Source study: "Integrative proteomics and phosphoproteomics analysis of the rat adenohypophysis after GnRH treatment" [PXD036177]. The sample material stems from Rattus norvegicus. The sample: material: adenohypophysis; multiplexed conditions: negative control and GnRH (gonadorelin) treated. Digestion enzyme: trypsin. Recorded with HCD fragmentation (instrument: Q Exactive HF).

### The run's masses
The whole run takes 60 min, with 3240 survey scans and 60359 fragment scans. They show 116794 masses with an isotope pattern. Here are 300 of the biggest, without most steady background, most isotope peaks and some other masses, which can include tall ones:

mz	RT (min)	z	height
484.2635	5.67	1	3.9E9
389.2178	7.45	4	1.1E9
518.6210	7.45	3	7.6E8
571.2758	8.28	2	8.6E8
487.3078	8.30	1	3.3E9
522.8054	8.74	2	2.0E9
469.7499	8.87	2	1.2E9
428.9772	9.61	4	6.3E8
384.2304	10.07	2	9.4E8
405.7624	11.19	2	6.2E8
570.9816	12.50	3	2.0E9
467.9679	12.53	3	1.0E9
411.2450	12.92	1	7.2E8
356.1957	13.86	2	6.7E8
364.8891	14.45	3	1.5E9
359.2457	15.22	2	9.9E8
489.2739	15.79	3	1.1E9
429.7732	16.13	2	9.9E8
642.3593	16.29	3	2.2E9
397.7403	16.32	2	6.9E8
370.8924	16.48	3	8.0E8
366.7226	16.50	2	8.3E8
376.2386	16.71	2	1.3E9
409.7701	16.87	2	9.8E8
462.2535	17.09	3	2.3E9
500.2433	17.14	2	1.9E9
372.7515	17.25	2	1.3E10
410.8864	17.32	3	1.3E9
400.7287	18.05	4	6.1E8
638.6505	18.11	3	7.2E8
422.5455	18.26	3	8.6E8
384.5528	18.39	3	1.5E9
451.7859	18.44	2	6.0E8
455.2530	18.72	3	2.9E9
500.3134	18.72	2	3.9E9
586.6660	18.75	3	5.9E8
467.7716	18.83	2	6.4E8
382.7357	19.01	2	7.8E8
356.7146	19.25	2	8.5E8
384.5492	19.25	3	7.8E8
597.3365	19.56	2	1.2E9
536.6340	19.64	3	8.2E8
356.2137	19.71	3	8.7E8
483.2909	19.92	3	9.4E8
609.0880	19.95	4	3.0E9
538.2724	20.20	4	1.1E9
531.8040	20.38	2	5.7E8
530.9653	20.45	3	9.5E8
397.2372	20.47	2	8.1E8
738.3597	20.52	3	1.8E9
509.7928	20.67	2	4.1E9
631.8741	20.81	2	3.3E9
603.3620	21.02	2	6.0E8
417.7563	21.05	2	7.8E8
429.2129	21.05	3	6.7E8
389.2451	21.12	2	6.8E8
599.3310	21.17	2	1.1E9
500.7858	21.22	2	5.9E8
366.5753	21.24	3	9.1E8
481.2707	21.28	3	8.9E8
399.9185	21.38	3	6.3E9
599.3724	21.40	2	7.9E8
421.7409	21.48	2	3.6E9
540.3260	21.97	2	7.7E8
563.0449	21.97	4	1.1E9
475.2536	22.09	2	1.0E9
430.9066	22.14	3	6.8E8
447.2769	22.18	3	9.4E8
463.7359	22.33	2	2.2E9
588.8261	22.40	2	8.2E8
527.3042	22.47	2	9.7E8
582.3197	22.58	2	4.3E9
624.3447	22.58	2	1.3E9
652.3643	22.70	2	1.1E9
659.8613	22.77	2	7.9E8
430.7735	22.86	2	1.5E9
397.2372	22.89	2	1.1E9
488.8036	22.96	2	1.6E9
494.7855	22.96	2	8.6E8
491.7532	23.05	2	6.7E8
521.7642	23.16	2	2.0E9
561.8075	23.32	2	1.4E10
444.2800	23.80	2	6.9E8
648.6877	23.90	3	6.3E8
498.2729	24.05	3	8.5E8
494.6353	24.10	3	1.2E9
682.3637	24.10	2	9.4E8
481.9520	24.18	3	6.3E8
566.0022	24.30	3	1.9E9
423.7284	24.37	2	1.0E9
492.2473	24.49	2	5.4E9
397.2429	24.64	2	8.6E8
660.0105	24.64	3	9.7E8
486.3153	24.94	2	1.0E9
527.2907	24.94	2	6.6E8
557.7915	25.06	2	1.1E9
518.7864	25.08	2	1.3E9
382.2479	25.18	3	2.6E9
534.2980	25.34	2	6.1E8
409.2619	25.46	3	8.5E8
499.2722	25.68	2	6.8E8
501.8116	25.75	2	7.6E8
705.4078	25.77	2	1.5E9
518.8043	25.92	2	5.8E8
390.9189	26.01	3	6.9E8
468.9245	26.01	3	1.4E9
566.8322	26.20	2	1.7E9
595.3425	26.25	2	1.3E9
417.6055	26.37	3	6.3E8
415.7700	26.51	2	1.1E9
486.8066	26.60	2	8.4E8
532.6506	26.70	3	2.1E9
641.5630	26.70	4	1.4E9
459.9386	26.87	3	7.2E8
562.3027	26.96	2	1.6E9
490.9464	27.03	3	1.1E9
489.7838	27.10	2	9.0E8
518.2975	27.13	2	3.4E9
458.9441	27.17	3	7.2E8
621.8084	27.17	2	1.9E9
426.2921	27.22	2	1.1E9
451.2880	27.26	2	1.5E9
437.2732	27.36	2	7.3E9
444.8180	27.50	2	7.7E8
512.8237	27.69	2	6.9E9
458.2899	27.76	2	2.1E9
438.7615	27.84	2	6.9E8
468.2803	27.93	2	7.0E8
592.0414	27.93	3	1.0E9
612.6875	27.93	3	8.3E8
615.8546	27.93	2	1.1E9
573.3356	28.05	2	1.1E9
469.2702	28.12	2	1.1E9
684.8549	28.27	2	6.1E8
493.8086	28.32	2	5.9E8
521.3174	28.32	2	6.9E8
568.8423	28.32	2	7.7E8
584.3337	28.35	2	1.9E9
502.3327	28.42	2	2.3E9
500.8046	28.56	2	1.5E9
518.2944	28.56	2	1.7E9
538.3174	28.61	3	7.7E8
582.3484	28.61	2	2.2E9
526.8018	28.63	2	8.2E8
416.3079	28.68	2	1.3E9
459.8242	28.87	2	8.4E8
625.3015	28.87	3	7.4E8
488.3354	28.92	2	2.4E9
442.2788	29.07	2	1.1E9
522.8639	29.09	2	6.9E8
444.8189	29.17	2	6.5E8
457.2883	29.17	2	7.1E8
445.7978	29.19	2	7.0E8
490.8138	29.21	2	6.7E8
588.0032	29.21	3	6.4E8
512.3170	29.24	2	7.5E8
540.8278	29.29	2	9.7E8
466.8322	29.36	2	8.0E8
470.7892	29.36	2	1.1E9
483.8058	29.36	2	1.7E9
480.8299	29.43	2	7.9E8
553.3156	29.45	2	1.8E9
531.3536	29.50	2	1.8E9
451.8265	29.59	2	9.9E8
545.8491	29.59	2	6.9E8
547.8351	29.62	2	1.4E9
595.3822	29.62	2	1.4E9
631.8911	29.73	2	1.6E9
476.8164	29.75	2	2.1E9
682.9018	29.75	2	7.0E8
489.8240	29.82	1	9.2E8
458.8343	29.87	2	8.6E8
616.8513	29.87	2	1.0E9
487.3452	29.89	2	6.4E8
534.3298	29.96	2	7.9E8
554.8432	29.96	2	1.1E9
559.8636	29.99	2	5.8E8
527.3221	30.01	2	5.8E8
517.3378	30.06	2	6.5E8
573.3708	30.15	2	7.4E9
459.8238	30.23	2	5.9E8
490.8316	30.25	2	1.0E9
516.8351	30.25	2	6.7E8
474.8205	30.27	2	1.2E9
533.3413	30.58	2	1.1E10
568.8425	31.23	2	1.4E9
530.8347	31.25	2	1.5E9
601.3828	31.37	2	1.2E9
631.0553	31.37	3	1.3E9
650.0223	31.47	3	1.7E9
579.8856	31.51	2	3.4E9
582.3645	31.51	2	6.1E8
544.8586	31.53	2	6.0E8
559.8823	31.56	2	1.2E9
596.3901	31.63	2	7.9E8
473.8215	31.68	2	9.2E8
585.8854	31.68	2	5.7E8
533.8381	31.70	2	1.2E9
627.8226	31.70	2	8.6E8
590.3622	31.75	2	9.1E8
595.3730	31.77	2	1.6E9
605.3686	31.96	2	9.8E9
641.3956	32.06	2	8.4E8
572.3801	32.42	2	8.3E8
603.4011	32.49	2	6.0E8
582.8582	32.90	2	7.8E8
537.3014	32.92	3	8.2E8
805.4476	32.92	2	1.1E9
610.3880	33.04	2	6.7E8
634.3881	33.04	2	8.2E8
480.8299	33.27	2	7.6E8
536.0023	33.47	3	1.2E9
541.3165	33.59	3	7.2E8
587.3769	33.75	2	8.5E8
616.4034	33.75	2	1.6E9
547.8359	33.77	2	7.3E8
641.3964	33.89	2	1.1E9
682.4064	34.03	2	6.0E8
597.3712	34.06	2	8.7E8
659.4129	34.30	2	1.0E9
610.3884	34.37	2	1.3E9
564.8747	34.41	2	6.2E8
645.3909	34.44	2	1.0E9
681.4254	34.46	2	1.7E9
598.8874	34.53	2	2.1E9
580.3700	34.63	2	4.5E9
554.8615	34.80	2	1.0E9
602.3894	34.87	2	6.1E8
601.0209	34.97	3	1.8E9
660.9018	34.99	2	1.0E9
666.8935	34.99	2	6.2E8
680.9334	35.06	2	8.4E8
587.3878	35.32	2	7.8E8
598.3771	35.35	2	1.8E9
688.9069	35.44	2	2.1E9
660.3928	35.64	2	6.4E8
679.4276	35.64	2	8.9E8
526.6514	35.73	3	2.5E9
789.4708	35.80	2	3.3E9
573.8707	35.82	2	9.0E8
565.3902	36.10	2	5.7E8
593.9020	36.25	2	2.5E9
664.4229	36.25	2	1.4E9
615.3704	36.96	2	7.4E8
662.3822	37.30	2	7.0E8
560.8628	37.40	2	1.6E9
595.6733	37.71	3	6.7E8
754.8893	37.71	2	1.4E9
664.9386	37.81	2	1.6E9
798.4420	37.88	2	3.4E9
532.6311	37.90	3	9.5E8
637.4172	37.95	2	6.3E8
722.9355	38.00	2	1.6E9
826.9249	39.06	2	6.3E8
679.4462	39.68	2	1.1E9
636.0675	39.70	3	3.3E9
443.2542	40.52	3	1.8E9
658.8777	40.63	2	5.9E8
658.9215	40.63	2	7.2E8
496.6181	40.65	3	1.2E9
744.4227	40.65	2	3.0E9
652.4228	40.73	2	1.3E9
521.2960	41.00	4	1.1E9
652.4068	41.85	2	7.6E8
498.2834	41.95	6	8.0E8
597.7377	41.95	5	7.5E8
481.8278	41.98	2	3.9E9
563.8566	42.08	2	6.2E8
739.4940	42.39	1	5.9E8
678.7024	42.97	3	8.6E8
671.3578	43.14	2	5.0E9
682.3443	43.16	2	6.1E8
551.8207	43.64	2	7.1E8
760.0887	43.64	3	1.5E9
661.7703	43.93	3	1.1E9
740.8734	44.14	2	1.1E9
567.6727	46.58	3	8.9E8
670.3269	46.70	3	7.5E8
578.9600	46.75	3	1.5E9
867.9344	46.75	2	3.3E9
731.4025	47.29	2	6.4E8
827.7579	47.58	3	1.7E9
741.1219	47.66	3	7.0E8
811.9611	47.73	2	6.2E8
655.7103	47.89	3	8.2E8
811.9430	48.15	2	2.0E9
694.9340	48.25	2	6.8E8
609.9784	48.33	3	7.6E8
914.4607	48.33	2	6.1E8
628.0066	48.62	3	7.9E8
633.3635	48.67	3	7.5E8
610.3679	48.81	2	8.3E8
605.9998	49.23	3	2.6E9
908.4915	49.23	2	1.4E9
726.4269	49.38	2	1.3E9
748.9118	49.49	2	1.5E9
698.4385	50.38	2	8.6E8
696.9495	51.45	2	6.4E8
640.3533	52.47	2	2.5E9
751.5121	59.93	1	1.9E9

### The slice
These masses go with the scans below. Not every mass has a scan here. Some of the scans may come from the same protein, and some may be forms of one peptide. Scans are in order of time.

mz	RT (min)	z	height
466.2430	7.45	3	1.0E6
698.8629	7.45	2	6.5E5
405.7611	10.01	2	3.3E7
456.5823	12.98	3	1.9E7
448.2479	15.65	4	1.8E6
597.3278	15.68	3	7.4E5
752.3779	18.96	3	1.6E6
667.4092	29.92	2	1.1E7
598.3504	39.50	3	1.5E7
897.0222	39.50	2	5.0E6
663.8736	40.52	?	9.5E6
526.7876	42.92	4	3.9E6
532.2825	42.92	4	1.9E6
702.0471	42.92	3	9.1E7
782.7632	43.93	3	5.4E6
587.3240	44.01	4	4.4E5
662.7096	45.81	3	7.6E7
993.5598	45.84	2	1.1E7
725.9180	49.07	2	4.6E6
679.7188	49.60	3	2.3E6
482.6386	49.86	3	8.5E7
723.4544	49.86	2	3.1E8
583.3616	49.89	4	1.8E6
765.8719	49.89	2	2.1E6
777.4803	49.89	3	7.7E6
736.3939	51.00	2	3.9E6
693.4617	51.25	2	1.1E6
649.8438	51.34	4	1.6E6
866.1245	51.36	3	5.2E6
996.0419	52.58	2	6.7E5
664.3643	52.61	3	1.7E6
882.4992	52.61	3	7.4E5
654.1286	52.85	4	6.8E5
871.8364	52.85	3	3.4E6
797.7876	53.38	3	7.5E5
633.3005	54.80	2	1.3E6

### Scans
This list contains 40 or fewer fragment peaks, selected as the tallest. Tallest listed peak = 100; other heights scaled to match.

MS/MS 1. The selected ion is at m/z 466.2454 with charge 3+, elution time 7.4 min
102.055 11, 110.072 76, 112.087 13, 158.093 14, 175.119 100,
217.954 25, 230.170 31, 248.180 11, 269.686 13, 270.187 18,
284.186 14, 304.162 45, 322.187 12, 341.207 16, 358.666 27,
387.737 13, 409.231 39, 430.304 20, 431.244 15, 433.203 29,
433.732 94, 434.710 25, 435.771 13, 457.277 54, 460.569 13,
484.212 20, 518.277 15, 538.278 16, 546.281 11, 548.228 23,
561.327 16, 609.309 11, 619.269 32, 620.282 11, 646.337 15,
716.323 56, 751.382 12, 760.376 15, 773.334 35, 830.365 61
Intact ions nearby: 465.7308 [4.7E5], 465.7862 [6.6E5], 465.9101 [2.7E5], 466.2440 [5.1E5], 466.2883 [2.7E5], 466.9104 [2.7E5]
Leading candidate: (tmt)-SNSQNVEPHR (99%)
From: Rho guanine nucleotide exchange factor 26 (Arhgef26, D4A1D2)
Fragment assignments:
  102.055 Imm-E
  110.072 Imm-H
  112.087 Imm-R-NH3
  158.093 y1-NH3
  175.119 y1
  230.170 cleaved tag
  409.231 y3
  431.244 b2
  460.569 parent-NH3^3
  518.277 b3
  538.278 y4
  646.337 b4
  751.382 y6
  760.376 b5

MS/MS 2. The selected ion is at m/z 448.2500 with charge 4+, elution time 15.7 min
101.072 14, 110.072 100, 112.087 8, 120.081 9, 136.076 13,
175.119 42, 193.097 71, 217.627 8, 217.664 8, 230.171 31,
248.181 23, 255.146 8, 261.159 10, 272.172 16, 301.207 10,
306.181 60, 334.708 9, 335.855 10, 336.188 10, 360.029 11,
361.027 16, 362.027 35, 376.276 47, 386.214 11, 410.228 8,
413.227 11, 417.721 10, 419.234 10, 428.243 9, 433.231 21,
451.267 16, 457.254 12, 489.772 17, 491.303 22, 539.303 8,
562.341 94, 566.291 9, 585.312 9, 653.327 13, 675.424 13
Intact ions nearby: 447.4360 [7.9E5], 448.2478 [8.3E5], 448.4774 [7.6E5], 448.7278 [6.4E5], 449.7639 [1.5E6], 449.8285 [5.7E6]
Leading candidate: (tmt)-YPHTHLVQQANPR (99%)
From: Growth/differentiation factor 11 (Gdf11, Q9Z217)
Fragment assignments:
  101.072 Imm-Q
  110.072 Imm-H
  112.087 Imm-R-NH3
  136.076 Imm-Y
  175.119 y1
  230.171 cleaved tag
  255.146 y2-NH3
  272.172 y2
  386.214 y3
  433.231 b5^2
  451.267 THLV internal
  457.254 y4
  489.772 b6^2
  539.303 b7^2
  585.312 y5

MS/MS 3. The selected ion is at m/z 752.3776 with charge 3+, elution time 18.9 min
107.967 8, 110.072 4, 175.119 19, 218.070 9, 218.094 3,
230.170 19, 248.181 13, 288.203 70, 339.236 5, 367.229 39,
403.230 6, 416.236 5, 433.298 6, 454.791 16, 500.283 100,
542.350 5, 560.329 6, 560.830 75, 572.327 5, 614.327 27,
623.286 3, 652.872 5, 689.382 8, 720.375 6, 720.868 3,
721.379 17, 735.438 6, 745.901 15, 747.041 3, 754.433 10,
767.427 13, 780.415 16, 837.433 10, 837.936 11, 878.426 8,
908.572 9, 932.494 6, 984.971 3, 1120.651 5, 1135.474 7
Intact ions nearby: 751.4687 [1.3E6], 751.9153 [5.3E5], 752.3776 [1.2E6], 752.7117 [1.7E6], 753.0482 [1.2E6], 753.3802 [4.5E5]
Leading candidate: (tmt)-HPSK(tmt)PDPSGEC(triox)NPDLR (90%)
From: a variant or close relative of Histone-binding protein RBBP7 (Rbbp7, Q71UF4)
Fragment assignments:
  110.072 Imm-H
  175.119 y1
  230.170 cleaved tag
  288.203 y2
  339.236 a1
  367.229 b1
  403.230 y3
  454.791 b4^2
  500.283 y4
  542.350 PSK(tmt) internal
  560.830 b6^2
  614.327 y5
  652.872 b8^2
  745.901 b10^2
  754.433 PSK(tmt)PD internal
  878.426 b12^2
  908.572 b4
  1120.651 b6
  1135.474 y10

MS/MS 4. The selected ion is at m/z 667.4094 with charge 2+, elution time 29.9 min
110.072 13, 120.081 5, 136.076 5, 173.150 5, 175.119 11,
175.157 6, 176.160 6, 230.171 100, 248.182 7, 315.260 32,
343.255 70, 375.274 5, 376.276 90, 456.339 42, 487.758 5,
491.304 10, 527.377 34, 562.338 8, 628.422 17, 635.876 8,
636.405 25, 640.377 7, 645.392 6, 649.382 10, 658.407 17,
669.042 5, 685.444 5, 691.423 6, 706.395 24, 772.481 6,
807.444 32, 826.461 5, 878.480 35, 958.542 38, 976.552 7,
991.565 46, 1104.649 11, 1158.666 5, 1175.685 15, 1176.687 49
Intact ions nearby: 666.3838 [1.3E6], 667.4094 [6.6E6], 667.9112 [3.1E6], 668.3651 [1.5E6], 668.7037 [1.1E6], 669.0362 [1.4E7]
Leading candidate: (tmt)-ILATGSADK(tmt) (99%)
From: Histone-binding protein RBBP7 (Rbbp7, Q71UF4)
Fragment assignments:
  230.171 cleaved tag
  315.260 a1
  343.255 b1
  376.276 y1
  456.339 b2
  491.304 y2
  527.377 b3
  562.338 y3
  628.422 b4
  658.407 parent-H2O^2
  685.444 b5
  706.395 y5
  772.481 b6
  807.444 y6
  878.480 y7
  958.542 b8
  991.565 y8

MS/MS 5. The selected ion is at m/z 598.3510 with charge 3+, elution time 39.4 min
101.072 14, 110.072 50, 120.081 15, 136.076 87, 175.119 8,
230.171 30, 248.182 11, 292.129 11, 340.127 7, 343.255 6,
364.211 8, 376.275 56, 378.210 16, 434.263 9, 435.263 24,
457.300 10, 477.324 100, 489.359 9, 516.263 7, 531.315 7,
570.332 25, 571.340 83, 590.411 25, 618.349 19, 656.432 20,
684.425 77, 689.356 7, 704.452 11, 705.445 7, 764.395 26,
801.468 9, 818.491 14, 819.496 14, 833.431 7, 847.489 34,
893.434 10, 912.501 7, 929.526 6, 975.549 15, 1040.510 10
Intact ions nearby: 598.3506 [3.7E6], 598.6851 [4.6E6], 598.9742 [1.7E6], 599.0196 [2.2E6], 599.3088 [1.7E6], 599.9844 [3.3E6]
Leading candidate: (tmt)-LNNIYQNNLTK(tmt) (99%)
From: Glutathione reductase (Gsr, P70619)
Fragment assignments:
  101.072 Imm-Q
  136.076 Imm-Y
  230.171 cleaved tag
  292.129 YQ internal
  343.255 b1
  376.275 y1
  457.300 b2
  477.324 y2
  571.340 b3
  590.411 y3
  656.432 a4
  684.425 b4
  704.452 y4
  801.468 y5-NH3
  818.491 y5
  819.496 a5
  847.489 b5
  929.526 y6-NH3
  975.549 b6
Looks chimeric with: (tmt)-VAMSHFEPSEYIR, 3+, precursor 598.97. Ions: y1 175.119, b3 531.315, b4 618.349, y6 764.395, y7 893.434, y8 1040.510

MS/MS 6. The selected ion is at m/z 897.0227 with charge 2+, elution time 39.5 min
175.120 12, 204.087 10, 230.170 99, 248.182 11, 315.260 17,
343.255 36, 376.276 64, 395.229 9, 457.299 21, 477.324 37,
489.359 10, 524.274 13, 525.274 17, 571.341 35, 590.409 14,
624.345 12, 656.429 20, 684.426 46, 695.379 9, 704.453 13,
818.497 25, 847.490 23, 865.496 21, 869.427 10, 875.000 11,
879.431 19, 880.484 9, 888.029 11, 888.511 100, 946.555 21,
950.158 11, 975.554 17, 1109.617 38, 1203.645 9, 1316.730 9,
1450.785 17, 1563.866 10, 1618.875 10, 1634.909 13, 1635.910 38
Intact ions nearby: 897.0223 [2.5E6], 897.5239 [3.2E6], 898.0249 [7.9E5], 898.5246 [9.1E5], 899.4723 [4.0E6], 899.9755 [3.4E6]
Same neutral mass as scan 5, in a different charge state and at about the same time. Shared peaks include scan 5's b4, b5, b6, y1, y2, y3, y4 and y5.
Leading candidate: (tmt)-LNNIYQNNLTK(tmt) (99%)
From: Glutathione reductase (Gsr, P70619)
Fragment assignments:
  230.170 cleaved tag
  315.260 a1
  343.255 b1
  376.276 y1
  457.299 b2
  477.324 y2
  571.341 b3
  590.409 y3
  656.429 a4
  684.426 b4
  704.453 y4
  818.497 y5
  847.490 b5
  888.511 parent-NH3^2
  946.555 y6
  975.554 b6
  1109.617 y7
  1203.645 b8
  1316.730 b9
  1450.785 y10

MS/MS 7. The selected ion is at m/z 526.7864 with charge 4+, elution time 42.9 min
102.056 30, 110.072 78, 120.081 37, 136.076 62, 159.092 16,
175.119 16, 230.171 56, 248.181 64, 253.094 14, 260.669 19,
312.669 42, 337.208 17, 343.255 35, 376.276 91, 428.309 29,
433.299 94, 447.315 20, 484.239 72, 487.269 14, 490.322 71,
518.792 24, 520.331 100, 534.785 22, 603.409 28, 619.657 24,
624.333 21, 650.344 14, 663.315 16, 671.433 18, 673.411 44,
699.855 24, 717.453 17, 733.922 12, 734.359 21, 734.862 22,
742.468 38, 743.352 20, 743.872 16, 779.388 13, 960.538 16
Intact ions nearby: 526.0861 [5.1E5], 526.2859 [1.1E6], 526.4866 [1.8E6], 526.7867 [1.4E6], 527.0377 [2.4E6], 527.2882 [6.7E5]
Leading candidate: (tmt)-IFINNEWHDSVSGK(tmt) (99%)
From: Aldehyde dehydrogenase 1A1 (Aldh1a1, P51647)
Fragment assignments:
  102.056 Imm-E
  110.072 Imm-H
  120.081 Imm-F
  159.092 Imm-W
  230.171 cleaved tag
  253.094 HD internal
  260.669 y3^2
  343.255 b1
  376.276 y1
  433.299 y2
  490.322 b2
  520.331 y3
  603.409 b3
  699.855 b9^2
  717.453 b4
  734.862 b10-NH3^2
  960.538 b6

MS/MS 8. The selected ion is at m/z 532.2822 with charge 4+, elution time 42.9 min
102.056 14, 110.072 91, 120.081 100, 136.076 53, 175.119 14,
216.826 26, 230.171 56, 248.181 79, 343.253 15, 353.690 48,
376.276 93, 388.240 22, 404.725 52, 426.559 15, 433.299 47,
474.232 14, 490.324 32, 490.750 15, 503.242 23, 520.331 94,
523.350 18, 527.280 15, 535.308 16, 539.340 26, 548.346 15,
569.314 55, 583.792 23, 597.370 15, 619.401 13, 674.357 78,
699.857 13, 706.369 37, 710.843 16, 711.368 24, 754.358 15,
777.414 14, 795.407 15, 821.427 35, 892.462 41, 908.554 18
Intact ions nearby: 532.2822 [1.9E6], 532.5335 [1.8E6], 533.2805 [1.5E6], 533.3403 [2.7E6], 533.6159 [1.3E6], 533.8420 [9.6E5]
Relative to scan 7, the neutral mass is about 21.98 Da heavier. Shared peaks include that scan's b1, b2, y1, y2 and y3. Shifted by that mass, divided by the ion's charge: that scan's b9^2 to 710.843.
Leading candidate: (tmt)-IFINNEWHDSVSGK(tmt) and a sodium ion in place of a proton (+21.982 Da), position not fixed by the fragments (90%)
From: Aldehyde dehydrogenase 1A1 (Aldh1a1, P51647)
Fragment assignments:
  102.056 Imm-E
  110.072 Imm-H
  120.081 Imm-F
  230.171 cleaved tag
  343.253 b1
  376.276 y1
  433.299 y2
  490.324 b2
  490.750 y7^2
  520.331 y3
  583.792 y8^2
  619.401 y4
  710.843 b9^2
  754.358 b10^2

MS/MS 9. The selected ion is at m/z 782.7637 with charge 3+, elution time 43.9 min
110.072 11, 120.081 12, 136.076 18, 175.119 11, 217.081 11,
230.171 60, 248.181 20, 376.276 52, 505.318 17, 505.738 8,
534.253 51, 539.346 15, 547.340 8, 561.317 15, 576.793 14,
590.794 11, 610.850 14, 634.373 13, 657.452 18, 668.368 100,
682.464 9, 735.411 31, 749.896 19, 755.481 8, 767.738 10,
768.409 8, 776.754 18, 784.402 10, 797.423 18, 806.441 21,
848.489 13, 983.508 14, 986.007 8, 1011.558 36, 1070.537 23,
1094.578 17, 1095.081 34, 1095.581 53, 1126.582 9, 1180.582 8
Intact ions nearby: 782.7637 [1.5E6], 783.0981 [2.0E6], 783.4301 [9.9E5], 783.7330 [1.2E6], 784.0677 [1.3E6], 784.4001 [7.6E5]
Leading candidate: (tmt)-EEFK(tmt)EVDYLTEEK(tmt) (99%)
From: Ubiquitin-protein ligase E3A (Ube3a, A0ABK0L068)
Fragment assignments:
  120.081 Imm-F
  136.076 Imm-Y
  230.171 cleaved tag
  376.276 y1
  505.318 y2
  561.317 b5^2
  610.850 b6^2
  634.373 EFK(tmt) internal
  668.368 b7^2
  735.411 y4
  749.896 b8^2
  776.754 parent-H2O^3
  797.423 b9-H2O^2
  806.441 b9^2
  848.489 y5
  986.007 b12^2
  1011.558 y6
  1126.582 y7

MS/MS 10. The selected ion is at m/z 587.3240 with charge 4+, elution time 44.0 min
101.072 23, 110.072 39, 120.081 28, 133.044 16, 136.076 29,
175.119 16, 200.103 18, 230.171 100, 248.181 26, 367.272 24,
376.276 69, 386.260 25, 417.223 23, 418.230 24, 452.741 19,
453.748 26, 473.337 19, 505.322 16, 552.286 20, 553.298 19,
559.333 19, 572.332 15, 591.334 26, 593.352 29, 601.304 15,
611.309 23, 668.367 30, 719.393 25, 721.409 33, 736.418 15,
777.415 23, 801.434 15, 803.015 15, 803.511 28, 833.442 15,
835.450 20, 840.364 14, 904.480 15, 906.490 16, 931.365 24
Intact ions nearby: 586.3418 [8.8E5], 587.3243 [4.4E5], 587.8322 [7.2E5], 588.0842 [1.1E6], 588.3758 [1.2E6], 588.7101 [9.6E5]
The same neutral mass as scan 9, at another charge and at about the same time. Shared peaks include that scan's b7^2, y1 and y2.
Leading candidate: (tmt)-EEFK(tmt)EVDYLTEEK(tmt) (90%)
From: Ubiquitin-protein ligase E3A (Ube3a, A0ABK0L068)
Fragment assignments:
  120.081 Imm-F
  136.076 Imm-Y
  230.171 cleaved tag
  376.276 y1
  505.322 y2
  668.367 b7^2

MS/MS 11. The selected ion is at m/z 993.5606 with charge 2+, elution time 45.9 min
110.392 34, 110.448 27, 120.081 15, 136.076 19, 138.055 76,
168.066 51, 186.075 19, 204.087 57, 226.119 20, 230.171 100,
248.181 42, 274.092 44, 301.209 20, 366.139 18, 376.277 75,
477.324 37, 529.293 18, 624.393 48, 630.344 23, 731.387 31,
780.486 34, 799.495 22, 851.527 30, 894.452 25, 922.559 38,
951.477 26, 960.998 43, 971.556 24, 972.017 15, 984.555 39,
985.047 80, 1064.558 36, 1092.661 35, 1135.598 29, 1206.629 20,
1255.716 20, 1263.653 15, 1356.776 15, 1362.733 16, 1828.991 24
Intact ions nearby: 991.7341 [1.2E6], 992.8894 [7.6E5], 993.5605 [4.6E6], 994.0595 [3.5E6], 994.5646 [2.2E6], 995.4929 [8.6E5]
Leading candidate: (tmt)-ANNTTYGLAAGVFTK(tmt) (99%)
From: Aldehyde dehydrogenase 1A1 (Aldh1a1, P51647)
Fragment assignments:
  120.081 Imm-F
  136.076 Imm-Y
  230.171 cleaved tag
  301.209 b1
  376.277 y1
  477.324 y2
  529.293 b3
  624.393 y3
  630.344 b4
  731.387 b5
  780.486 y5
  851.527 y6
  894.452 b6
  922.559 y7
  951.477 b7
  984.555 parent-H2O^2
  985.047 parent-NH3^2
  1064.558 b8
  1092.661 y9
  1135.598 b9
  1206.629 b10
  1255.716 y10
  1263.653 b11
  1356.776 y11
  1362.733 b12

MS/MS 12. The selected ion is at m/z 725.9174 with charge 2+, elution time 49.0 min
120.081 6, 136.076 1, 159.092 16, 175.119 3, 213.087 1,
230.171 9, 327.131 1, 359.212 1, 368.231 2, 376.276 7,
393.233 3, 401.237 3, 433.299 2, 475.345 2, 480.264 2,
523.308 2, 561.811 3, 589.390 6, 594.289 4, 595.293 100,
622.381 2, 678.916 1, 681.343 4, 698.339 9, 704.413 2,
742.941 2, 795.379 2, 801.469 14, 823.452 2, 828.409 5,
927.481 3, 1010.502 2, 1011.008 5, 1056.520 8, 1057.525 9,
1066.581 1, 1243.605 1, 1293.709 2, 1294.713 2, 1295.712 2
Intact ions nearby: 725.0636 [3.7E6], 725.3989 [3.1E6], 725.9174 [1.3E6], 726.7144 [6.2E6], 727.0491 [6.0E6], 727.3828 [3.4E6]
Leading candidate: (tmt)-EFTQFLAPLR (90%)
From: Protein tyrosine phosphatase domain-containing protein 1 (Ptpdc1, A6J6Y8)
Fragment assignments:
  120.081 Imm-F
  175.119 y1
  230.171 cleaved tag
  359.212 b1
  368.231 y3-NH3
  1066.581 b7

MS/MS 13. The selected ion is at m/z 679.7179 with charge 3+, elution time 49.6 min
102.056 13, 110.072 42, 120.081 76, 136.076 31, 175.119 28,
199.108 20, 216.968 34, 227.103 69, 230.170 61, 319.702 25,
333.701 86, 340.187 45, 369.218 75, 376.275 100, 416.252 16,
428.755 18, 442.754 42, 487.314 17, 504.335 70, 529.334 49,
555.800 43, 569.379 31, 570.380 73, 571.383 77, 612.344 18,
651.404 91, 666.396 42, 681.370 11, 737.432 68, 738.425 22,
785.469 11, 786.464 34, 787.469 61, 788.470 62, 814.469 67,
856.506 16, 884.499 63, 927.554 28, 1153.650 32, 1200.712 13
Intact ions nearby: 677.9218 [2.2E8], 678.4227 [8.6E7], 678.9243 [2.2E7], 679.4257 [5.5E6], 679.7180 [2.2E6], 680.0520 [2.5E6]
Leading candidate: (tmt)-WLHAFPELYFQK(tmt) (99%)
From: Translocating chain-associated membrane protein 1 (Tram1, Q5XI41)
Fragment assignments:
  102.056 Imm-E
  110.072 Imm-H
  120.081 Imm-F
  136.076 Imm-Y
  199.108 PE-CO internal
  227.103 PE internal
  230.170 cleaved tag
  333.701 b3^2
  340.187 PEL internal
  369.218 b4^2
  376.275 y1
  416.252 b1
  442.754 b5^2
  487.314 y2-NH3
  504.335 y2
  529.334 b2
  555.800 b7^2
  612.344 b8^2
  651.404 y3
  666.396 b3
  737.432 b4
  814.469 y4
  856.506 a5
  884.499 b5
  927.554 y5
  1153.650 y7

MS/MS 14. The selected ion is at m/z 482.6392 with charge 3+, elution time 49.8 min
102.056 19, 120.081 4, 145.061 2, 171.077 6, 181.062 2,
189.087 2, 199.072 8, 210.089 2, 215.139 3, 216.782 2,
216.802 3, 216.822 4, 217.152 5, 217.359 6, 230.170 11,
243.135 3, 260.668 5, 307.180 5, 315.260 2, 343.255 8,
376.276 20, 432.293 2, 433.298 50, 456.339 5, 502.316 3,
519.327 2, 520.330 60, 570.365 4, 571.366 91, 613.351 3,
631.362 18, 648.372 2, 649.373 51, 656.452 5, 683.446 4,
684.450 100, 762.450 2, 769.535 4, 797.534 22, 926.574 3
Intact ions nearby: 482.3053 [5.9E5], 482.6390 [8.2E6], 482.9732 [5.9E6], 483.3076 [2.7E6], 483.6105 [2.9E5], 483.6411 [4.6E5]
Leading candidate: (tmt)-ILDLIESGK(tmt) (99%)
From: Aldehyde dehydrogenase 1A1 (Aldh1a1, P51647) (or a close relative)
Fragment assignments:
  102.056 Imm-E
  145.061 SG internal
  215.139 IE-CO internal
  217.152 y2^2
  230.170 cleaved tag
  243.135 IE internal
  260.668 y3^2
  315.260 a1
  343.255 b1
  376.276 y1
  433.298 y2
  456.339 b2
  502.316 y3-H2O
  520.330 y3
  571.366 b3
  631.362 y4-H2O
  649.373 y4
  656.452 a4
  684.450 b4
  762.450 y5
  769.535 a5
  797.534 b5
  926.574 b6

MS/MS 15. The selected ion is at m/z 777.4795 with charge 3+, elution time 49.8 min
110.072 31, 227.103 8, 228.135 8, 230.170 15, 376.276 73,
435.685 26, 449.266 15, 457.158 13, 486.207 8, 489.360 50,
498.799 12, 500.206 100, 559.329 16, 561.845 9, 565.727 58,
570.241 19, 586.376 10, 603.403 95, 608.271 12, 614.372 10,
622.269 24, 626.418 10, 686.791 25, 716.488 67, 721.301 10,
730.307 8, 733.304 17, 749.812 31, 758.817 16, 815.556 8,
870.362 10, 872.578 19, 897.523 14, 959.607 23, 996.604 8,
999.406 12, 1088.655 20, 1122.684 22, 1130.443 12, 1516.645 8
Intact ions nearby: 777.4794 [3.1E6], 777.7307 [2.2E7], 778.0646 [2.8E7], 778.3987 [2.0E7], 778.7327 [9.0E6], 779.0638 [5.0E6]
Leading candidate: (tmt)-DITPLQVVLPNTALHLK(tmt) (90%)
From: Major vault protein (Mvp, Q62667)
Fragment assignments:
  110.072 Imm-H
  230.170 cleaved tag
  376.276 y1
  489.360 y2
  559.329 b3
  561.845 y8^2
  626.418 y3
  897.523 b6
  1122.684 y8

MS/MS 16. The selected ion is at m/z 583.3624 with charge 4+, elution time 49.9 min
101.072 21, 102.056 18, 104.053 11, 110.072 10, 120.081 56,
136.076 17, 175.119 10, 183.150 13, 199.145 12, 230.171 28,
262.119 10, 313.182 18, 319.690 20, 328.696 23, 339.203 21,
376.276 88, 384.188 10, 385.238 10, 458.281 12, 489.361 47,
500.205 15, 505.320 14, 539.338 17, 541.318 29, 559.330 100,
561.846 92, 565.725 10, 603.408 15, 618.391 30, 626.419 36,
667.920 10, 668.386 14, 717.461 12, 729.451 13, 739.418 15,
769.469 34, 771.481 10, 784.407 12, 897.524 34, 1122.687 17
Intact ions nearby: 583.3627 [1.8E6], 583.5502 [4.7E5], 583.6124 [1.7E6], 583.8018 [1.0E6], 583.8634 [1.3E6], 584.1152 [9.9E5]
Same neutral mass as scan 15, at another charge and at about the same time. Recurring here: scan 15's b3, b6, y1, y2, y3, y8 and y8^2.
Leading candidate: (tmt)-DITPLQVVLPNTALHLK(tmt) (99%)
From: Major vault protein (Mvp, Q62667)
Fragment assignments:
  101.072 Imm-Q
  110.072 Imm-H
  199.145 VV internal
  230.171 cleaved tag
  339.203 PLQ internal
  376.276 y1
  384.188 PNTA internal
  458.281 b2
  489.361 y2
  541.318 b3-H2O
  559.330 b3
  561.846 y8^2
  618.391 y9^2
  626.419 y3
  667.920 y10^2
  717.461 y11^2
  769.469 b5
  897.524 b6
  1122.687 y8

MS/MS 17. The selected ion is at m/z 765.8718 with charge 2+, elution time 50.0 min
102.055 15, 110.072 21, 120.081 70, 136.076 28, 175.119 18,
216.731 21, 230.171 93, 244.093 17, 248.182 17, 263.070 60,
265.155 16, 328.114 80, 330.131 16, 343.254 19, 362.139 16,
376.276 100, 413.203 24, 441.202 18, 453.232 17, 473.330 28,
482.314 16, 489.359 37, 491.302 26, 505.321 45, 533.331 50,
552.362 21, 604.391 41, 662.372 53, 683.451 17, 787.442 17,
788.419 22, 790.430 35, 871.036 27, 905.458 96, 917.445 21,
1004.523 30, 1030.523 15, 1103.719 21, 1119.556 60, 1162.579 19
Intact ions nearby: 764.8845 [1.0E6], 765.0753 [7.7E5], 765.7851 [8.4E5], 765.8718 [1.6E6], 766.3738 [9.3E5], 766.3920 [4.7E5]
Leading candidate: no peptide assigned

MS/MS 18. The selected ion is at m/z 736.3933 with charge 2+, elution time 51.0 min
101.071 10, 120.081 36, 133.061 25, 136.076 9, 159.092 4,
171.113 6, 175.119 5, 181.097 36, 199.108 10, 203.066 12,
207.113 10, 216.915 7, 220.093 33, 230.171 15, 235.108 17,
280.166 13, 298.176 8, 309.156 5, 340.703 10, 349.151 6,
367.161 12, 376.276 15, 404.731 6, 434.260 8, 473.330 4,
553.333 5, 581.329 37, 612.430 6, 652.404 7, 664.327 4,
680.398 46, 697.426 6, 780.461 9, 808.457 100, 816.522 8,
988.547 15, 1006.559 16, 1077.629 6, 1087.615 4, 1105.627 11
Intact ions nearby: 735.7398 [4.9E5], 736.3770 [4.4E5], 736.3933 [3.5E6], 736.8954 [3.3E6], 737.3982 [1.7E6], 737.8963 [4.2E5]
Leading candidate: (tmt)-GFFVQPTVFSN (99%)
From: Aldehyde dehydrogenase 1A1 (Aldh1a1, P51647) (or a close relative)
Fragment assignments:
  101.071 Imm-Q
  120.081 Imm-F
  133.061 y1
  171.113 PT-CO internal
  181.097 PT-H2O internal
  199.108 PT internal
  203.066 y2-NH3
  207.113 FS-CO internal
  220.093 y2
  230.171 cleaved tag
  235.108 FS internal
  280.166 PTV-H2O internal
  298.176 PTV internal
  349.151 y3-H2O
  367.161 y3
  434.260 b2
  553.333 a3
  581.329 b3
  652.404 a4
  664.327 y6
  680.398 b4
  780.461 a5
  808.457 b5
  988.547 b7-H2O
  1006.559 b7
  1077.629 a8
  1087.615 b8-H2O
  1105.627 b8

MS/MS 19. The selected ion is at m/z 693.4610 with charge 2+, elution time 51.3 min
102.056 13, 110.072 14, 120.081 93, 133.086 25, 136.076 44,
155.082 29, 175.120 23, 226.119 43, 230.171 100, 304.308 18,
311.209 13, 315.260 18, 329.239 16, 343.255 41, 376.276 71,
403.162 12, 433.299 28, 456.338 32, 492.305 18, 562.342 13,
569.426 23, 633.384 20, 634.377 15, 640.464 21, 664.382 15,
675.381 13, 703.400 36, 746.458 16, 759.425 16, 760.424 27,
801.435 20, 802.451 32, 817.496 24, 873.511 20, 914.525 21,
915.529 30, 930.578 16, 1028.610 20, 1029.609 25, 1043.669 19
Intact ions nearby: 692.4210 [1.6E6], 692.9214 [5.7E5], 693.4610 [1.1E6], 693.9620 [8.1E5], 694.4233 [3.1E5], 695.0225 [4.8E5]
Leading candidate: (tmt)-ILLALAEGK(tmt) (99%)
From: ATP-binding cassette sub-family C member 3 (Abcc3, O88563)
Fragment assignments:
  102.056 Imm-E
  230.171 cleaved tag
  315.260 a1
  343.255 b1
  376.276 y1
  433.299 y2
  456.338 b2
  562.342 y3
  569.426 b3
  633.384 y4
  640.464 b4
  746.458 y5
  817.496 y6
  930.578 y7
  1043.669 y8

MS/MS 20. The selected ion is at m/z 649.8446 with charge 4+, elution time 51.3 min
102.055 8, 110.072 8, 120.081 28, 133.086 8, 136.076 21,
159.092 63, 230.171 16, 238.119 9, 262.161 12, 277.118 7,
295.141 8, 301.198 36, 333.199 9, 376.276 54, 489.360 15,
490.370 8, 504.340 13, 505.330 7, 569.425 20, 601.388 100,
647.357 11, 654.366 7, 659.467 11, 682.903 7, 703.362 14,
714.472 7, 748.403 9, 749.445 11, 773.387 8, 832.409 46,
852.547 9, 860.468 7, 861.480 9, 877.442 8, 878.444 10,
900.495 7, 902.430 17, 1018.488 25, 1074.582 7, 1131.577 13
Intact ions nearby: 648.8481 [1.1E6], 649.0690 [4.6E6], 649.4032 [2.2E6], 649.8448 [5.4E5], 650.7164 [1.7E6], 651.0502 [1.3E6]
Leading candidate: (tmt)-VMAGDEWLFEGPGTYIPQK(tmt) (90%)
From: Major vault protein (Mvp, Q62667)
Fragment assignments:
  102.055 Imm-E
  120.081 Imm-F
  136.076 Imm-Y
  159.092 Imm-W
  230.171 cleaved tag
  277.118 FE internal
  301.198 y3^2
  376.276 y1
  504.340 y2
  601.388 y3
  703.362 b5
  714.472 y4
  832.409 b6
  1018.488 b7
  1131.577 b8

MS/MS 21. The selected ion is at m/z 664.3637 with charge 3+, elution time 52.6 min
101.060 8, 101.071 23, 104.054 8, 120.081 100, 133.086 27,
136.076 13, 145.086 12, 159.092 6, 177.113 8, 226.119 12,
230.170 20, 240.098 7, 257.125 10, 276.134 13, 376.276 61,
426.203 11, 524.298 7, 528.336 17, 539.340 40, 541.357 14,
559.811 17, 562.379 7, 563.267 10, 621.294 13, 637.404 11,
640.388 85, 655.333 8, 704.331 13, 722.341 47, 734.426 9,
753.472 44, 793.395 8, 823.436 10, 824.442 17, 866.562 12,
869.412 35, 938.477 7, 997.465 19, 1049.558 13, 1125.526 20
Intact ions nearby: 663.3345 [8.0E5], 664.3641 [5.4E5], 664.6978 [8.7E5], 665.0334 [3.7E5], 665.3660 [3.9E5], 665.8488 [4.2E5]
Leading candidate: (tmt)-MMETFQQLITYK(tmt) (99%)
From: Ubiquitin-protein ligase E3A (Ube3a, A0ABK0L068)
Fragment assignments:
  101.071 Imm-Q
  104.054 Imm-M
  120.081 Imm-F
  136.076 Imm-Y
  230.170 cleaved tag
  257.125 QQ internal
  276.134 FQ internal
  376.276 y1
  539.340 y2
  621.294 b3
  640.388 y3
  704.331 b4-H2O
  722.341 b4
  753.472 y4
  866.562 y5
  869.412 b5
  997.465 b6
  1125.526 b7

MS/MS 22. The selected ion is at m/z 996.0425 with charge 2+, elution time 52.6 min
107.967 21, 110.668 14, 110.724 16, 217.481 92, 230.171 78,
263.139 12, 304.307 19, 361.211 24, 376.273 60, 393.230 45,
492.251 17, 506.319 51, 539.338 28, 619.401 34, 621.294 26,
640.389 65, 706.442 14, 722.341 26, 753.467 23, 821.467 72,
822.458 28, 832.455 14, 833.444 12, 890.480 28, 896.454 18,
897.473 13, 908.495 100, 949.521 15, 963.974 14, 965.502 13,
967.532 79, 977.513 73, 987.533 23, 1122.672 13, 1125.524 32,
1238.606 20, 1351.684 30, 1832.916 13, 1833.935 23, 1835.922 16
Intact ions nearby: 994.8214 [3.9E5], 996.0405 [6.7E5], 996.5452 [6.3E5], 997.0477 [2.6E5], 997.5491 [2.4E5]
The same neutral mass as scan 21, in a different charge state and at about the same time. Shared peaks include that scan's b3, b4, b7, y1, y2, y3 and y4.
Leading candidate: (tmt)-MMETFQQLITYK(tmt) (99%)
From: Ubiquitin-protein ligase E3A (Ube3a, A0ABK0L068)
Fragment assignments:
  230.171 cleaved tag
  361.211 b1
  376.273 y1
  492.251 b2
  539.338 y2
  621.294 b3
  640.389 y3
  722.341 b4
  753.467 y4
  987.533 parent-NH3^2
  1122.672 y7
  1125.524 b7
  1238.606 b8
  1351.684 b9

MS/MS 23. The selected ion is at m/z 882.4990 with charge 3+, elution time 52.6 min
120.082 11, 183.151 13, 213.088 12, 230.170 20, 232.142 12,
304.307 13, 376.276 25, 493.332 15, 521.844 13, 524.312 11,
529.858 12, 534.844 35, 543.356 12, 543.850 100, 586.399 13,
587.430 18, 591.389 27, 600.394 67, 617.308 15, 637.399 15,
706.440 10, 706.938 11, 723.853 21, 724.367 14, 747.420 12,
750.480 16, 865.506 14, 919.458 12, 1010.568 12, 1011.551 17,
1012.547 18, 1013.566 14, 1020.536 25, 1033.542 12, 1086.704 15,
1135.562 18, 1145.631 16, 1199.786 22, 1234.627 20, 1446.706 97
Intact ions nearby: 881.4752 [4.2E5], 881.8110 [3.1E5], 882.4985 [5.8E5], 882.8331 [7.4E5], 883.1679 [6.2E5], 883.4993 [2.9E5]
Leading candidate: (tmt)-K(tmt)PTVTTIPDVDC(cam)LLW(diox)AIGR (85%)
From: Glutathione reductase (Gsr, P70619)
Fragment assignments:
  213.088 PD internal
  230.170 cleaved tag
  232.142 y2
  493.332 b5^2
  534.844 b6-H2O^2
  543.850 b6^2
  587.430 b1
  591.389 b7-H2O^2
  600.394 b7^2
  617.308 y5-NH3
  706.440 b9^2
  706.938 b9^2+i
  723.853 y12^2
  747.420 y6
  1020.536 y8
  1086.704 b6
  1135.562 y9
  1199.786 b7
  1234.627 y10
  1446.706 y12

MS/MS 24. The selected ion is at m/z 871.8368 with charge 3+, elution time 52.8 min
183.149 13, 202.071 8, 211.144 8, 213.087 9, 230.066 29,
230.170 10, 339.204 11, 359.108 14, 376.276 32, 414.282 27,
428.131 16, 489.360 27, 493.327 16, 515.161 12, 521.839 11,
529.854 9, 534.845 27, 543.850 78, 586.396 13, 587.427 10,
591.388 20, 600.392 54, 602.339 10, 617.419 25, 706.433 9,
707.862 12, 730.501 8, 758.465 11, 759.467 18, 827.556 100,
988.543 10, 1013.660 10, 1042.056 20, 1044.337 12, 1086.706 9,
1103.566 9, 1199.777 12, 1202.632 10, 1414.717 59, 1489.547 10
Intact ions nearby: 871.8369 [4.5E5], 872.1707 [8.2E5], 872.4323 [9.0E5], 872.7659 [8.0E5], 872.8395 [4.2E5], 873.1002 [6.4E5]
Relative to scan 23, the neutral mass is about 31.99 Da lighter. The peaks in common include that scan's b1, b5^2, b6^2, b7, b7^2 and b9^2. Shifted by that mass, divided by the ion's charge: that scan's y8 to 988.543, y9 to 1103.566, y10 to 1202.632, y12 to 1414.717, y12^2 to 707.862.
Leading candidate: (tmt)-K(tmt)PTVTTIPDVDC(cam)LLWAIGR (90%)
From: Glutathione reductase (Gsr, P70619)
Fragment assignments:
  183.149 IP-CO internal
  211.144 IP internal
  213.087 PD internal
  230.170 cleaved tag
  493.327 b5^2
  534.845 b6-H2O^2
  543.850 b6^2
  587.427 b1
  591.388 b7-H2O^2
  600.392 b7^2
  602.339 y5
  706.433 b9^2
  707.862 y12^2
  988.543 y8
  1103.566 y9
  1199.777 b7
  1202.632 y10
  1414.717 y12

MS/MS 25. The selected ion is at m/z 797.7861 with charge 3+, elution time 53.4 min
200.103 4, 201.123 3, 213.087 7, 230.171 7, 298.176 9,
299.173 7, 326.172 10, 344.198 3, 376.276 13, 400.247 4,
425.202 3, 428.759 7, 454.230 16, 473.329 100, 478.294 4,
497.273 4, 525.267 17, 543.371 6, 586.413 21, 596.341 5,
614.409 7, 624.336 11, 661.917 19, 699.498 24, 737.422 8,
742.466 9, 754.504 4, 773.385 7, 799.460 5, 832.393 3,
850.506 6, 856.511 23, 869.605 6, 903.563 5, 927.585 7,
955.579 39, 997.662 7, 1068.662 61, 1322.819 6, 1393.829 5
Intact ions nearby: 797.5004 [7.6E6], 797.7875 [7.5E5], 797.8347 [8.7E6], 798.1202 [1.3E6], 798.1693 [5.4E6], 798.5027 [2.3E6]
Leading candidate: (tmt)-LALLNVATQGVHLWDLQDR (60%); else (tmt)-TVEQK(tmt)TK(tmt)ENDELNR (10%)
The fragments do not clearly separate these candidates.
From: WD repeat-containing protein 26 (Wdr26, A0A8L2Q1C0), if the peptide is right
Fragment assignments under the best match:
  230.171 cleaved tag
  754.504 b5
  832.393 y6

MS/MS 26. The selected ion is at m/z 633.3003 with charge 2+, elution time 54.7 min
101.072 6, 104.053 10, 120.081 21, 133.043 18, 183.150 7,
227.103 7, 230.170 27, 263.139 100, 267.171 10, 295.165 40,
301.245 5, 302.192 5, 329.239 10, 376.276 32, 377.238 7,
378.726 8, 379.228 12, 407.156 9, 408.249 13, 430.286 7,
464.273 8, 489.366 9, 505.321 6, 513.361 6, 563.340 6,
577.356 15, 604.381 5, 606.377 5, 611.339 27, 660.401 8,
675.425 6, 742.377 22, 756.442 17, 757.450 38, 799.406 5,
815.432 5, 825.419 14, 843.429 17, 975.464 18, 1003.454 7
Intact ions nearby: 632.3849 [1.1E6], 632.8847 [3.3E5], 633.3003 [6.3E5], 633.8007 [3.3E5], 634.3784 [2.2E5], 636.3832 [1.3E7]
Leading candidate: (tmt)-FSFMTC(cam)PF (99%)
From: Ubiquitin-protein ligase E3A (Ube3a, A0ABK0L068)
Fragment assignments:
  104.053 Imm-M
  120.081 Imm-F
  133.043 Imm-C(cam)
  230.170 cleaved tag
  263.139 y2
  377.238 b1
  464.273 b2
  611.339 b3
  742.377 b4
  815.432 a5
  825.419 b5-H2O
  843.429 b5
  975.464 a6
  1003.454 b6

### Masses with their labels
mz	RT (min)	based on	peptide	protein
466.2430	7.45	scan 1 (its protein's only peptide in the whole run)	(tmt)-SNSQNVEPHR	Arhgef26 (rests on one peptide)
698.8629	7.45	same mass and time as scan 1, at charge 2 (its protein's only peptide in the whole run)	(tmt)-SNSQNVEPHR	Arhgef26 (rests on one peptide)
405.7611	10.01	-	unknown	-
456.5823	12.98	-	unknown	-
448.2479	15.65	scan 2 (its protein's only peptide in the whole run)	(tmt)-YPHTHLVQQANPR	Gdf11 (rests on one peptide)
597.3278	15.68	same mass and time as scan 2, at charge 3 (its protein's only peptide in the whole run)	(tmt)-YPHTHLVQQANPR	Gdf11 (rests on one peptide)
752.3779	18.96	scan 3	(tmt)-HPSK(tmt)PDPSGEC(triox)NPDLR	a variant or close relative of Rbbp7
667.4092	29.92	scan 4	(tmt)-ILATGSADK(tmt)	Rbbp7
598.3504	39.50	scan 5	(tmt)-LNNIYQNNLTK(tmt)	Gsr
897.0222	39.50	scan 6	(tmt)-LNNIYQNNLTK(tmt)	Gsr
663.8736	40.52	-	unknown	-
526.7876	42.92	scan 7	(tmt)-IFINNEWHDSVSGK(tmt)	Aldh1a1
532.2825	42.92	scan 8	(tmt)-IFINNEWHDSVSGK(tmt) with a sodium ion in place of a proton (+21.982 Da); the site is not settled	Aldh1a1
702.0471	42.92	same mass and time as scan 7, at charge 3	(tmt)-IFINNEWHDSVSGK(tmt)	Aldh1a1
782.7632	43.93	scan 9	(tmt)-EEFK(tmt)EVDYLTEEK(tmt)	Ube3a
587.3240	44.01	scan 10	(tmt)-EEFK(tmt)EVDYLTEEK(tmt)	Ube3a
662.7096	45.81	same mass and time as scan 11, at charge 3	(tmt)-ANNTTYGLAAGVFTK(tmt)	Aldh1a1
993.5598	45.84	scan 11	(tmt)-ANNTTYGLAAGVFTK(tmt)	Aldh1a1
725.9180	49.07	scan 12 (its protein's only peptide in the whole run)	(tmt)-EFTQFLAPLR	Ptpdc1 (rests on one peptide)
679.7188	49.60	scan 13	(tmt)-WLHAFPELYFQK(tmt)	Tram1
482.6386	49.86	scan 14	(tmt)-ILDLIESGK(tmt)	Aldh1a1 (or a close relative)
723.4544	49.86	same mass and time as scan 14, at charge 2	(tmt)-ILDLIESGK(tmt)	Aldh1a1 (or a close relative)
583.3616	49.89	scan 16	(tmt)-DITPLQVVLPNTALHLK(tmt)	Mvp
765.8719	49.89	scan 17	unknown	-
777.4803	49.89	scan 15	(tmt)-DITPLQVVLPNTALHLK(tmt)	Mvp
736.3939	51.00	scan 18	(tmt)-GFFVQPTVFSN	Aldh1a1 (or a close relative)
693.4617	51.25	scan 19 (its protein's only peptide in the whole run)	(tmt)-ILLALAEGK(tmt)	Abcc3 (rests on one peptide)
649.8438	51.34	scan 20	(tmt)-VMAGDEWLFEGPGTYIPQK(tmt)	Mvp
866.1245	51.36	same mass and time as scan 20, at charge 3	(tmt)-VMAGDEWLFEGPGTYIPQK(tmt)	Mvp
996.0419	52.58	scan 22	(tmt)-MMETFQQLITYK(tmt)	Ube3a
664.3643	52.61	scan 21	(tmt)-MMETFQQLITYK(tmt)	Ube3a
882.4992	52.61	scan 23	(tmt)-K(tmt)PTVTTIPDVDC(cam)LLW(diox)AIGR	Gsr
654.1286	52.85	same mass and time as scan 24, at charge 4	(tmt)-K(tmt)PTVTTIPDVDC(cam)LLWAIGR	Gsr
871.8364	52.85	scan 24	(tmt)-K(tmt)PTVTTIPDVDC(cam)LLWAIGR	Gsr
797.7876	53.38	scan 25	(tmt)-LALLNVATQGVHLWDLQDR (uncertain)	Wdr26, if the peptide is right
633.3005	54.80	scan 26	(tmt)-FSFMTC(cam)PF	Ube3a

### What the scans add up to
- Scans 3 and 4: 2 peptides of Histone-binding protein RBBP7 (Rbbp7, Q71UF4) or of its close relatives.
- Scans 5, 6, 23 and 24: 2 peptides of Glutathione reductase (Gsr, P70619). These scans cover residues 52-62 and 219-237 of its 424 residues.
- Scans 7, 8, 11, 14 and 18: 4 peptides of Aldehyde dehydrogenase 1A1 (Aldh1a1, P51647). These scans cover residues 23-36, 354-362, 379-389 and 421-435 of its 501 residues. 2 of the peptides could also come from a close relative.
- Scans 9, 10, 21, 22 and 26: 3 peptides of Ubiquitin-protein ligase E3A (Ube3a, A0ABK0L068). These scans cover residues 113-125, 332-343 and 468-475 of its 868 residues.
- Scans 15, 16 and 20: 2 peptides of Major vault protein (Mvp, Q62667). These scans cover residues 108-124 and 137-155 of its 861 residues.